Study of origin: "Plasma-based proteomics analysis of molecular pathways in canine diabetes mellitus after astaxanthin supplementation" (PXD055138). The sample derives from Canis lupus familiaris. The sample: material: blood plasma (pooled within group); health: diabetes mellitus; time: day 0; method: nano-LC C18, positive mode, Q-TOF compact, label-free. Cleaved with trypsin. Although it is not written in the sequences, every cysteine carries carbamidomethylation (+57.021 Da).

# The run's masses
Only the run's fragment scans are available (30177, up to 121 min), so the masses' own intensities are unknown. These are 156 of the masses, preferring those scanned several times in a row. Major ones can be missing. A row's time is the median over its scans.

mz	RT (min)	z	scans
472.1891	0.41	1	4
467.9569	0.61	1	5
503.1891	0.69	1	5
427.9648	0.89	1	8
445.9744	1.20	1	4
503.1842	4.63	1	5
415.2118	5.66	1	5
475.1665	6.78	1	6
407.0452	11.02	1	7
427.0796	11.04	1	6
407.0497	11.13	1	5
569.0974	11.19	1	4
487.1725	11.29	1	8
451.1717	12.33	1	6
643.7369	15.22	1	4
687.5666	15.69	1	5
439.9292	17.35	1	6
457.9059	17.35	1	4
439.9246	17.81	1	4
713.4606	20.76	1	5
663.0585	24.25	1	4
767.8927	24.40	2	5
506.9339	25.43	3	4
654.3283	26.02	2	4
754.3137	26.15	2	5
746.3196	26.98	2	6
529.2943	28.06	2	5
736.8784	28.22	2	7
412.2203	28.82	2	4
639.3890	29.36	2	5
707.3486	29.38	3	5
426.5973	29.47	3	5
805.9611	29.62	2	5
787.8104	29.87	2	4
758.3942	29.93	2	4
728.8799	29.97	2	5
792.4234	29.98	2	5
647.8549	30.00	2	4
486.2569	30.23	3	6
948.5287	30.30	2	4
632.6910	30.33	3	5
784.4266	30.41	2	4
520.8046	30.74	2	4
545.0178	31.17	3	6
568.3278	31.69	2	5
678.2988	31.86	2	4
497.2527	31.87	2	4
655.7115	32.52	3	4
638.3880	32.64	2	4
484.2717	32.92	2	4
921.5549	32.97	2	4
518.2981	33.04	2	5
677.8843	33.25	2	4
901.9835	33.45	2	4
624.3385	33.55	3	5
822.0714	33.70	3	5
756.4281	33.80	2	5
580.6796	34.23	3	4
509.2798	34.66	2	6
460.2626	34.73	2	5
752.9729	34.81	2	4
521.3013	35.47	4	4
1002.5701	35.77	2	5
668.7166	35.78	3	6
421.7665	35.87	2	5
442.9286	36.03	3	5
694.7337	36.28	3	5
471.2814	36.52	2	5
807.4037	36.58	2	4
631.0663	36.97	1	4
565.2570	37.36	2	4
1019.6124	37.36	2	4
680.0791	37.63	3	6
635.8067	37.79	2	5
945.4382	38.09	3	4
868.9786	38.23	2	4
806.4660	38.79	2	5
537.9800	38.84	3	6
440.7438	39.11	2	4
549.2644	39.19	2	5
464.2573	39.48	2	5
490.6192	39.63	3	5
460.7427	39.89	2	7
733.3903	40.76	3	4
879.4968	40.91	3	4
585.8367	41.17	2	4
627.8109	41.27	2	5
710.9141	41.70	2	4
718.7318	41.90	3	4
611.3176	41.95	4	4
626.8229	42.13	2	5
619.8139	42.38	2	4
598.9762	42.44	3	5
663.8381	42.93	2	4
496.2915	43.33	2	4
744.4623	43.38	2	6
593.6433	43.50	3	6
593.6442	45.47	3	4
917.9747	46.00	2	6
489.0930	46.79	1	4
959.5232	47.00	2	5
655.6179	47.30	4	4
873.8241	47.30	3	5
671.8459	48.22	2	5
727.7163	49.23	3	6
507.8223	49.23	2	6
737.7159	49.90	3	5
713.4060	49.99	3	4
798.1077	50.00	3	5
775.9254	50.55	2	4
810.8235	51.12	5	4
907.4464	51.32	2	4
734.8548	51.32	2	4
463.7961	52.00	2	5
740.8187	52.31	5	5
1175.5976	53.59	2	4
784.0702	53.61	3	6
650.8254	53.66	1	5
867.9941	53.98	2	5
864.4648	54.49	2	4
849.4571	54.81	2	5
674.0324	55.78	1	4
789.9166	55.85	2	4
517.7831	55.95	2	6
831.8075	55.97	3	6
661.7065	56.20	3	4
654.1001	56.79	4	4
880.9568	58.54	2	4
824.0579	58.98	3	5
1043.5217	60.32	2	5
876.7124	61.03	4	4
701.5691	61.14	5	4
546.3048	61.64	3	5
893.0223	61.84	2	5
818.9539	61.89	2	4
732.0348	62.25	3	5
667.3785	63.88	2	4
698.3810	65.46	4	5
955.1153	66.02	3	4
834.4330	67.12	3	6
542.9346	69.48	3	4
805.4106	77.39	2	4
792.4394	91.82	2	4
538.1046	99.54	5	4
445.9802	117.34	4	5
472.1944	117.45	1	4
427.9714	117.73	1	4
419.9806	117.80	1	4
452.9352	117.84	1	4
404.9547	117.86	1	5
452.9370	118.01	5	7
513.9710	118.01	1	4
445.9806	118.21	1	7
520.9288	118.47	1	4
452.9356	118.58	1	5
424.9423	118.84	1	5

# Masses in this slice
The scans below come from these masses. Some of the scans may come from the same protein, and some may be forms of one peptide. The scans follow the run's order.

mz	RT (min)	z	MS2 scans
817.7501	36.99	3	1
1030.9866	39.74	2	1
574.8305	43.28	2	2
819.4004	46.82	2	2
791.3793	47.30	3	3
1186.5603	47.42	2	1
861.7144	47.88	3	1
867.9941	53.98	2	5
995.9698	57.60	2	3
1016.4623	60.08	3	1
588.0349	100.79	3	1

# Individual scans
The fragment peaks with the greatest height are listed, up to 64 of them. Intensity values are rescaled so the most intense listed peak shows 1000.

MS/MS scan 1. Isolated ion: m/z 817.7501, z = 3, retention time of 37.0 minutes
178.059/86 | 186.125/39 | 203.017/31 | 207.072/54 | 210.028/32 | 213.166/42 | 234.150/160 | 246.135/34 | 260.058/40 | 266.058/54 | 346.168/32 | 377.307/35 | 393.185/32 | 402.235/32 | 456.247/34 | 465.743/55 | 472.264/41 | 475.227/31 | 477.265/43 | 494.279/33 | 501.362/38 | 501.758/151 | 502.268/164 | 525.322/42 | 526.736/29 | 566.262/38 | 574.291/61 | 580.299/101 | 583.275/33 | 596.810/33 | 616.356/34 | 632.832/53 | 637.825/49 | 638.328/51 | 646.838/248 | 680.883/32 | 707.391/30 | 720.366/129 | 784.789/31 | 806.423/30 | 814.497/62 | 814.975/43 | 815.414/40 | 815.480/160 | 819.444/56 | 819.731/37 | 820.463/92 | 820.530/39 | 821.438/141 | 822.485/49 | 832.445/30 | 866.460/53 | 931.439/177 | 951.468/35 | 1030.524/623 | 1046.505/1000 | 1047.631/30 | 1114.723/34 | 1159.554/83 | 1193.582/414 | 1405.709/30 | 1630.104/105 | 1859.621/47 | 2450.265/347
Annotated peaks: 234.150 [y2]; 475.227 [y8^2+]; 1046.505 [y9]; 1159.554 [y10]; 580.299 [y10^2+]; 866.460 [y15^2+]; 720.366 [b7]; 931.439 [b9]; 1030.524 [b10]; 1193.582 [b11]; 646.838 [b12^2+]; 1405.709 [b13]; 574.291 [b6-H2O]; 637.825 [b12-H2O^2+]; 638.328 [b12-NH3^2+]; 213.166 [int VL]
Top candidate: TPGQAHQPNVYVLPPSRDEMSK [0.90]
Source protein: Ig-like domain-containing protein (A0A8I3P3U9)

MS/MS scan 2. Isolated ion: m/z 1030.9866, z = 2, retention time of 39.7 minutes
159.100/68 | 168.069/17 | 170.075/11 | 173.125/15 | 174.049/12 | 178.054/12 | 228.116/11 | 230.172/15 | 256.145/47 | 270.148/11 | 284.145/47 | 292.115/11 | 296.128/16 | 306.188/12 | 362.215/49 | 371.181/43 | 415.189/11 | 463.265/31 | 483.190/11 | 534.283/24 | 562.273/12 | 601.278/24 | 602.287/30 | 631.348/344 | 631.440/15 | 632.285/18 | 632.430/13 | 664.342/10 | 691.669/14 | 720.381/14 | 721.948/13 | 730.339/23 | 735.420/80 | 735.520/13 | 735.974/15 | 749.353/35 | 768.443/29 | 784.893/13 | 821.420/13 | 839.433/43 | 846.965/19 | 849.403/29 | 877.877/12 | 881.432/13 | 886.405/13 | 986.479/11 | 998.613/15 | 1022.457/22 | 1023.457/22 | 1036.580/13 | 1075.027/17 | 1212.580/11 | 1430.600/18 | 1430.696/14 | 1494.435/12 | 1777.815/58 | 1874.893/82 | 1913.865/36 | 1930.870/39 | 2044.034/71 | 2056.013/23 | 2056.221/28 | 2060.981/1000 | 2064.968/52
Annotated peaks: 362.215 [y3]; 463.265 [y4]; 534.283 [y5]; 631.348 [y6]; 839.433 [y8]; 1212.580 [y11]; 1777.815 [y16]; 1874.893 [y17]; 284.145 [b2]; 371.181 [b3]; 601.278 [b5]; 849.403 [b7]; 1430.600 [b12]; 821.420 [y8-H2O]; 730.339 [b6-H2O]; 159.100 [a1]; 256.145 [a2]; 1022.457 [parent-NH3^2+]; 2060.981 [parent]; 270.148 [int PAT]; 415.189 [int PSET]
Top candidate: WPSETFTCNVAHPATNTK [0.99]
Source protein: Ig-like domain-containing protein (A0A8I3P3U9)

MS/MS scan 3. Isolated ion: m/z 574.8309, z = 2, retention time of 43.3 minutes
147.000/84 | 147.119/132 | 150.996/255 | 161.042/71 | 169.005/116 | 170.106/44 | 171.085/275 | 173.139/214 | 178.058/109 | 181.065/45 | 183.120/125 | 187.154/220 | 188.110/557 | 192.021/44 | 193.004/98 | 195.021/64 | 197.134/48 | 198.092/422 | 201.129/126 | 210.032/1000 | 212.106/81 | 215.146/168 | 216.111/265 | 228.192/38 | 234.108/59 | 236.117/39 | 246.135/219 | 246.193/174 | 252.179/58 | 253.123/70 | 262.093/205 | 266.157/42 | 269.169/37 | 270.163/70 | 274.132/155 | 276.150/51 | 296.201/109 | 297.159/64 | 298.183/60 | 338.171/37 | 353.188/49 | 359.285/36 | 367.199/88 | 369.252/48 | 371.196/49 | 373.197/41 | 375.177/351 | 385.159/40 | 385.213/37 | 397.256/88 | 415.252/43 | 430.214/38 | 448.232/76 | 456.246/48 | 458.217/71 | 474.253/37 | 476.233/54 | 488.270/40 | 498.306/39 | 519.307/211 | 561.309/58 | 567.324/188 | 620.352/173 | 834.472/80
Annotated peaks: 519.307 [y4]; 620.352 [y5]; 834.472 [y7]; 198.092 [b2-H2O]; 297.159 [b3-H2O]; 188.110 [a2]
Top candidate: NTVTLTCLVK [0.90]
Source protein: Ig-like domain-containing protein (A0A8I3P3U9)

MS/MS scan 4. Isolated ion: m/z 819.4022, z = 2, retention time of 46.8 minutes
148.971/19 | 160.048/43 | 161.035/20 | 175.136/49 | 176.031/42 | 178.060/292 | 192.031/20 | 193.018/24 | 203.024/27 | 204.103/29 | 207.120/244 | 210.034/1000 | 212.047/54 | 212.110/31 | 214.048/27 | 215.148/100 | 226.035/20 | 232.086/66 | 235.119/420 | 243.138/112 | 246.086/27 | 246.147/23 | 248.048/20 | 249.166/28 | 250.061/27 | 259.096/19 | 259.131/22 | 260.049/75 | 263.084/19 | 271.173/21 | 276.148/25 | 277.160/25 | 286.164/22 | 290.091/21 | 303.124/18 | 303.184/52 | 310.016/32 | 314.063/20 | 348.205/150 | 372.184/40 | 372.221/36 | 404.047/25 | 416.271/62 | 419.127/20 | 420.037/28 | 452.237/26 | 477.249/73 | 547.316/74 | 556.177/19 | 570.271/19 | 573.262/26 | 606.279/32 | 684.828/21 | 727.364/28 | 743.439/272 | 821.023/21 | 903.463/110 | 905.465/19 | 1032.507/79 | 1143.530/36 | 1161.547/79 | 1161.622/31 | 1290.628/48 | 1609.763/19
Annotated peaks: 303.184 [y2]; 416.271 [y3]; 547.316 [y4]; 743.439 [y6]; 372.221 [y6^2+]; 903.463 [y7]; 452.237 [y7^2+]; 1032.507 [y8]; 1161.547 [y9]; 1290.628 [y10]; 235.119 [b2]; 348.205 [b3]; 477.249 [b4]; 606.279 [b5]; 286.164 [y2-NH3]; 1143.530 [y9-H2O]; 207.120 [a2]; 372.184 [int LEE]; 419.127 [int EEC]
Top candidate: AYLEEECPVMLQR [0.99]
Source protein: Alpha-2-glycoprotein 1, zinc-binding (AZGP1, A0A8C0Z0R3)

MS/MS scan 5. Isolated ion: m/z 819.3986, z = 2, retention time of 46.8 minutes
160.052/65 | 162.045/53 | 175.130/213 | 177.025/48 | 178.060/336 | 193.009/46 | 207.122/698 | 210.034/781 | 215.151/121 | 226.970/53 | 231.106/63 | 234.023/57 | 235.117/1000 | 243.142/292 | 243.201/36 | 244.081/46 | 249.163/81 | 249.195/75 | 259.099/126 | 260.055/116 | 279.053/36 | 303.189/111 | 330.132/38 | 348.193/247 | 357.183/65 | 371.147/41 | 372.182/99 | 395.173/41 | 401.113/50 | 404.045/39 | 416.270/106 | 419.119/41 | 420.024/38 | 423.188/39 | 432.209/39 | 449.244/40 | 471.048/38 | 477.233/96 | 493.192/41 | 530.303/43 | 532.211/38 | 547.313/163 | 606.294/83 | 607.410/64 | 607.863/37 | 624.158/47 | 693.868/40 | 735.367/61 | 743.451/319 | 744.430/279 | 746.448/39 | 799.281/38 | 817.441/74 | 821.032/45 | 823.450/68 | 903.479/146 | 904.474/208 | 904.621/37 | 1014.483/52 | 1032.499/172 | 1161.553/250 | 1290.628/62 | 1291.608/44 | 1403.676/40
Same precursor as scan 4 and at about the same time. The peaks in common include scan 4's y2, y3, y4, y6, y7, y8, y9 and y10.
Annotated peaks: 175.130 [y1]; 303.189 [y2]; 416.270 [y3]; 547.313 [y4]; 743.451 [y6]; 903.479 [y7]; 1032.499 [y8]; 1161.553 [y9]; 1290.628 [y10]; 1403.676 [y11]; 235.117 [b2]; 348.193 [b3]; 477.233 [b4]; 606.294 [b5]; 530.303 [y4-NH3]; 1014.483 [y8-H2O]; 207.122 [a2]; 449.244 [a4]; 372.182 [int LEE]
Top candidate: AYLEEECPVMLQR [0.99]
Source protein: Alpha-2-glycoprotein 1, zinc-binding (AZGP1, A0A8C0Z0R3)

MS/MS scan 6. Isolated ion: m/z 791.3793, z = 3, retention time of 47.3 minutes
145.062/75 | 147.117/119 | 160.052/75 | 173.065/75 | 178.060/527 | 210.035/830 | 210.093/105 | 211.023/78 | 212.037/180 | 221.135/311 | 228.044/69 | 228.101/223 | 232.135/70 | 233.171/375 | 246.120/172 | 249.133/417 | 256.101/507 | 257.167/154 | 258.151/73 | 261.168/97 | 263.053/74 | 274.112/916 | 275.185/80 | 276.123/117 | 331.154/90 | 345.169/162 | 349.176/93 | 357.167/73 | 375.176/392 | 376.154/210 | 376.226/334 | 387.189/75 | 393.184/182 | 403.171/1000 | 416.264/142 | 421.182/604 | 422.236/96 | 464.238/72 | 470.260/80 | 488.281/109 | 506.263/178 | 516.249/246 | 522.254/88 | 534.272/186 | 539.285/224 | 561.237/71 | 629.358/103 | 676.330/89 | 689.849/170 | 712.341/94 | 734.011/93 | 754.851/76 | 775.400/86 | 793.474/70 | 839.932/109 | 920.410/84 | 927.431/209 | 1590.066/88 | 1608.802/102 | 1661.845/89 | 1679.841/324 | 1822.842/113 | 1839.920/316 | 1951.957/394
Annotated peaks: 147.117 [y1]; 275.185 [y2]; 376.226 [y3]; 539.285 [y4]; 676.330 [y5]; 927.431 [y7]; 464.238 [y7^2+]; 754.851 [y12^2+]; 839.932 [y14^2+]; 1951.957 [y16]; 173.065 [b2]; 274.112 [b3]; 421.182 [b4]; 534.272 [b5]; 257.167 [y2-H2O]; 258.151 [y2-NH3]; 522.254 [y4-NH3]; 387.189 [y6-NH3^2+]; 1661.845 [y14-NH3]; 256.101 [b3-H2O]; 403.171 [b4-H2O]; 516.249 [b5-H2O]; 145.062 [a2]; 246.120 [a3]; 393.184 [a4]; 221.135 [int TF-CO]; 233.171 [int FI-CO]; 249.133 [int TF]; 261.168 [int FI]; 331.154 [int CAV]; 345.169 [int ICA]
Top candidate: GDTFICAVMHEALHNHYTQK [0.99]
Source protein: Ig-like domain-containing protein (A0A8I3P3U9)

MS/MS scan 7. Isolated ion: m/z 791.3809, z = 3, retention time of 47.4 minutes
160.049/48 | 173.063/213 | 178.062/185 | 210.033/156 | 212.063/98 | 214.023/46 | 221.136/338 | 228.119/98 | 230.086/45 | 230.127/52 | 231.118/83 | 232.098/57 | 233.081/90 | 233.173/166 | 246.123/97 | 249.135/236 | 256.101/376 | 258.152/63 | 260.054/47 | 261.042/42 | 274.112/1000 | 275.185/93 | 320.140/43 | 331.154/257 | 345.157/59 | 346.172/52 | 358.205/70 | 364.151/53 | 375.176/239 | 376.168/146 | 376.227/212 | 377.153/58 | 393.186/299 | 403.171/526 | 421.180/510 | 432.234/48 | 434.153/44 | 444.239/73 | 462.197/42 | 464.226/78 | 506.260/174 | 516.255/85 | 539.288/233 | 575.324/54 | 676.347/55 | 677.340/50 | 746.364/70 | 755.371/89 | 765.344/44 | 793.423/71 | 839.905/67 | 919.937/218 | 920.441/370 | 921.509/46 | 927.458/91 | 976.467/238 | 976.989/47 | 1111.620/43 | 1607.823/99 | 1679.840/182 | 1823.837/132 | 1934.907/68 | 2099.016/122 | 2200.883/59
Same precursor as scan 6 and at about the same time. Shared peaks include scan 6's b2, b3, b4, y2, y3, y4 and y7^2+.
Annotated peaks: 275.185 [y2]; 376.227 [y3]; 539.288 [y4]; 676.347 [y5]; 927.458 [y7]; 464.226 [y7^2+]; 1111.620 [y9]; 1607.823 [y13]; 839.905 [y14^2+]; 919.937 [y15^2+]; 976.467 [y16^2+]; 2099.016 [y17]; 173.063 [b2]; 274.112 [b3]; 421.180 [b4]; 765.344 [b7]; 258.152 [y2-NH3]; 358.205 [y3-H2O]; 746.364 [y12-NH3^2+]; 1934.907 [y16-NH3]; 256.101 [b3-H2O]; 403.171 [b4-H2O]; 516.255 [b5-H2O]; 393.186 [a4]; 231.118 [int VM]; 364.151 [int DTF]; 444.239 [int ICAV]; 462.197 [int CAVM]; 677.340 [y5 M+1]; 920.441 [y15^2+ M+1]
Top candidate: GDTFICAVMHEALHNHYTQK [0.90]
Source protein: Ig-like domain-containing protein (A0A8I3P3U9)

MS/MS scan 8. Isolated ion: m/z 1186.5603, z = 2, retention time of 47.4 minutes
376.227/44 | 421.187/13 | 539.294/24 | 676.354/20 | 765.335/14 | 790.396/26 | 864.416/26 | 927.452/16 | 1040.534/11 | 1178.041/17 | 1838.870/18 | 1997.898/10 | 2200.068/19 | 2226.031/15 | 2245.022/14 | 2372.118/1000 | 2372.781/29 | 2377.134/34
The same neutral mass as scan 6, in a different charge state and at about the same time. The peaks in common include scan 6's b4, y3 and y4.
Annotated peaks: 376.227 [y3]; 539.294 [y4]; 676.354 [y5]; 790.396 [y6]; 927.452 [y7]; 1040.534 [y8]; 1838.870 [y15]; 2200.068 [y18]; 421.187 [b4]; 765.335 [b7]; 864.416 [b8]; 2226.031 [b19]; 1178.041 [parent-NH3^2+]; 2372.118 [parent]
Top candidate: GDTFICAVMHEALHNHYTQK [0.99]
Source protein: Ig-like domain-containing protein (A0A8I3P3U9)

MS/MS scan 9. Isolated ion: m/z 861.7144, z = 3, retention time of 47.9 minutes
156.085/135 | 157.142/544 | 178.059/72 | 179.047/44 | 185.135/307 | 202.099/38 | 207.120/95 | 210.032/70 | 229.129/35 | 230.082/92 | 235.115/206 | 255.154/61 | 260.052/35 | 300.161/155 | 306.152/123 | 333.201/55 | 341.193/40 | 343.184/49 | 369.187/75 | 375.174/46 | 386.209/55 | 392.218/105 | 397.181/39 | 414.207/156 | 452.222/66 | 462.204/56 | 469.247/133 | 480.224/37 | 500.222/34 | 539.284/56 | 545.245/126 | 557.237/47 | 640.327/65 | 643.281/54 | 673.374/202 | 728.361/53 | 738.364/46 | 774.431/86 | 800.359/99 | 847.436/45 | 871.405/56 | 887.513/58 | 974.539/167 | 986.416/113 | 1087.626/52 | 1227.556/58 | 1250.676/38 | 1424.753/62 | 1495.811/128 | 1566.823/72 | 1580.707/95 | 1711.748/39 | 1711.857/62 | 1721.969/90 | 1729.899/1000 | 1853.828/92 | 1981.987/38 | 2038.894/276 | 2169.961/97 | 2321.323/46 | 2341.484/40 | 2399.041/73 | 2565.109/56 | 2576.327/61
Annotated peaks: 156.085 [y1]; 255.154 [y2]; 392.218 [y3]; 539.284 [y4]; 640.327 [y5]; 800.359 [y6]; 871.405 [y7]; 986.416 [y8]; 1580.707 [y13]; 847.436 [y14^2+]; 1853.828 [y15]; 2038.894 [y17]; 2169.961 [y18]; 2399.041 [y20]; 185.135 [b2]; 300.161 [b3]; 414.207 [b4]; 545.245 [b5]; 1227.556 [b11]; 397.181 [b4-NH3]; 157.142 [a2]; 386.209 [a4]
Top candidate: ALDNMGQCLHSELQDACTFHVH [0.99]
Source protein: Transferrin-like domain-containing protein (INHCA, A0A8C0TJG6)

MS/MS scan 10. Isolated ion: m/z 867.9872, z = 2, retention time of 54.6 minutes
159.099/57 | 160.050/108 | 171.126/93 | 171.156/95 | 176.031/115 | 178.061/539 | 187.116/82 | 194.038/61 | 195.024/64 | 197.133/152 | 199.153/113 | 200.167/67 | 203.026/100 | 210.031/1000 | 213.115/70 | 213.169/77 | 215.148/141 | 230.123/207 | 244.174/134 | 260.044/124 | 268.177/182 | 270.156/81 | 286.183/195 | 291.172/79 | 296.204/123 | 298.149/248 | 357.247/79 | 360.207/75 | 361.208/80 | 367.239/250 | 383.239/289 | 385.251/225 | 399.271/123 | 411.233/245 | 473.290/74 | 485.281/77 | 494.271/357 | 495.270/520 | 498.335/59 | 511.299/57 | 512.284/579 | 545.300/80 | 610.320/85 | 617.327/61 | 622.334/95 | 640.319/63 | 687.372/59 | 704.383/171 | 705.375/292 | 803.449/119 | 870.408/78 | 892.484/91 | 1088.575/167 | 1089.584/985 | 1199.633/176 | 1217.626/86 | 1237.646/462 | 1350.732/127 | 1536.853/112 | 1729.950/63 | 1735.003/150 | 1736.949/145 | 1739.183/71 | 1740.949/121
Annotated peaks: 291.172 [y3]; 705.375 [y6]; 1237.646 [y11]; 1350.732 [y12]; 1536.853 [y14]; 199.153 [b2]; 286.183 [b3]; 385.251 [b4]; 498.335 [b5]; 187.116 [y2-NH3]; 687.372 [y6-H2O]; 610.320 [y11-H2O^2+]; 268.177 [b3-H2O]; 367.239 [b4-H2O]; 171.156 [a2]; 1735.003 [parent]
Top candidate: VVSVLPIGHQDWLSGK [0.90]
Source protein: Ig-like domain-containing protein (A0A8I3P3U9)

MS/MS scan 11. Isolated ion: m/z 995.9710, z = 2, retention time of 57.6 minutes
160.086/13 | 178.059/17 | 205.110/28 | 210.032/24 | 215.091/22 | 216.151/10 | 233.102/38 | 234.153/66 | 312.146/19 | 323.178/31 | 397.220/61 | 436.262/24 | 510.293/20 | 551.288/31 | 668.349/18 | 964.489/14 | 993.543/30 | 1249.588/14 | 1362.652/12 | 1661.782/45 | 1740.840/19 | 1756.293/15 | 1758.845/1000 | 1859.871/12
Annotated peaks: 234.153 [y2]; 397.220 [y3]; 510.293 [y4]; 964.489 [y8]; 1661.782 [y14]; 1758.845 [y15]; 1859.871 [y16]; 233.102 [b2]; 668.349 [b6]; 1740.840 [y15-H2O]; 215.091 [b2-H2O]; 312.146 [b3-H2O]; 205.110 [a2]; 323.178 [int PPQ]; 436.262 [int PPQL]; 551.288 [int PPQLD]
Top candidate: MTPPQLDEDGSYFLYSK [0.99]
Source protein: Ig-like domain-containing protein (A0A8I3P3U9)

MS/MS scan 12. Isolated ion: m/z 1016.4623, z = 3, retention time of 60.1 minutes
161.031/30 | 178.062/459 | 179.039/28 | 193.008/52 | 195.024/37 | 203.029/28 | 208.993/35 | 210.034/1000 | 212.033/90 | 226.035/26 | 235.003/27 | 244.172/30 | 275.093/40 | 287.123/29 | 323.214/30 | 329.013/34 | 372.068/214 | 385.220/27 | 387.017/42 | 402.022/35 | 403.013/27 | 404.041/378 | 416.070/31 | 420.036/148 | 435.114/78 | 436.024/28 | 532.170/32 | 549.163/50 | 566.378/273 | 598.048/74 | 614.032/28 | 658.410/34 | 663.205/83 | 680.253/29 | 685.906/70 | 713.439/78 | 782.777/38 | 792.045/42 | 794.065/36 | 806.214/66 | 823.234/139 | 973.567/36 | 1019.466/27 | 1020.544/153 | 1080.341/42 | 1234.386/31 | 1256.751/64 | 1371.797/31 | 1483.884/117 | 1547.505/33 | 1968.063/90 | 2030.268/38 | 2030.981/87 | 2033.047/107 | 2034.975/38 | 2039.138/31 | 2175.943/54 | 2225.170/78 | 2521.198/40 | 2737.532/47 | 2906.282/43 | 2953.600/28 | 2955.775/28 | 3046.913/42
Annotated peaks: 244.172 [y2]; 566.378 [y5]; 713.439 [y6]; 973.567 [y8]; 1256.751 [y11]; 685.906 [y13^2+]; 1483.884 [y14]; 1968.063 [y19]; 2225.170 [y21]; 275.093 [b2]; 435.114 [b3]; 549.163 [b4]; 663.205 [b5]; 823.234 [b6]; 1080.341 [b8]; 1234.386 [b10]; 806.214 [b6-NH3]; 1547.505 [b13-NH3]; 323.214 [int PPK]; 532.170 [int NCPC]
Top candidate: CNCNNCPCPGCGLLGGPSVFIFPPKPK [0.90]
Source protein: Ig-like domain-containing protein (A0A8I3P3U9)

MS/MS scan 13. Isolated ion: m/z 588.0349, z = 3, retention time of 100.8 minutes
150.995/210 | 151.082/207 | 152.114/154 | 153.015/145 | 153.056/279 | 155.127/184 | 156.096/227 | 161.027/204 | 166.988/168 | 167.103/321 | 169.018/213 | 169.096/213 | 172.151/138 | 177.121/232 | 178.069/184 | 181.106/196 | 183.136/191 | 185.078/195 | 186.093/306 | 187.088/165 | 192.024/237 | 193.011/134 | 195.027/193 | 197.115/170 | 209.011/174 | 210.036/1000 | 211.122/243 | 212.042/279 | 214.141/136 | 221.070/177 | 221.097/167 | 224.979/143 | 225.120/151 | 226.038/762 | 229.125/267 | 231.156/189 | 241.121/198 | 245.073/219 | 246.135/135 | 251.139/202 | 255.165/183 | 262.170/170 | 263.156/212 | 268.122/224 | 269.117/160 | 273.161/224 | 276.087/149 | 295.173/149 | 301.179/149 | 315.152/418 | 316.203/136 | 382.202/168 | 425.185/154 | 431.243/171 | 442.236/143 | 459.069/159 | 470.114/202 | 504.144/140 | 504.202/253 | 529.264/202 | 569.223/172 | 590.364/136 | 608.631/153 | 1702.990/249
Annotated peaks: none made
Top candidate: unknown

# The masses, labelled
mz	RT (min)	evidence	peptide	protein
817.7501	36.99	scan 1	TPGQAHQPNVYVLPPSRDEMSK	Ig-like domain-containing protein (A0A8I3P3U9)
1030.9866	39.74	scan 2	WPSETFTCNVAHPATNTK	Ig-like domain-containing protein (A0A8I3P3U9)
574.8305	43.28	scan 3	NTVTLTCLVK	Ig-like domain-containing protein (A0A8I3P3U9)
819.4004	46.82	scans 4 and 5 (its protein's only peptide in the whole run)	AYLEEECPVMLQR	AZGP1 (rests on one peptide)
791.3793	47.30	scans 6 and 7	GDTFICAVMHEALHNHYTQK	Ig-like domain-containing protein (A0A8I3P3U9)
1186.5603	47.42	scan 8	GDTFICAVMHEALHNHYTQK	Ig-like domain-containing protein (A0A8I3P3U9)
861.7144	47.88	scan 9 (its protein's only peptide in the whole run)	ALDNMGQCLHSELQDACTFHVH	INHCA (rests on one peptide)
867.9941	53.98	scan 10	VVSVLPIGHQDWLSGK	Ig-like domain-containing protein (A0A8I3P3U9)
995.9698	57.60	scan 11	MTPPQLDEDGSYFLYSK	Ig-like domain-containing protein (A0A8I3P3U9)
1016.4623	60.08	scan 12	CNCNNCPCPGCGLLGGPSVFIFPPKPK	Ig-like domain-containing protein (A0A8I3P3U9)
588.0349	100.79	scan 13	unknown	-

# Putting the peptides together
- Scans 1, 2, 3, 6, 7, 8, 10, 11 and 12: 7 peptides of Ig-like domain-containing protein (A0A8I3P3U9). These scans cover residues 215-232, 245-271, 325-340, 362-393, 418-434 and 445-464 of its 472 residues.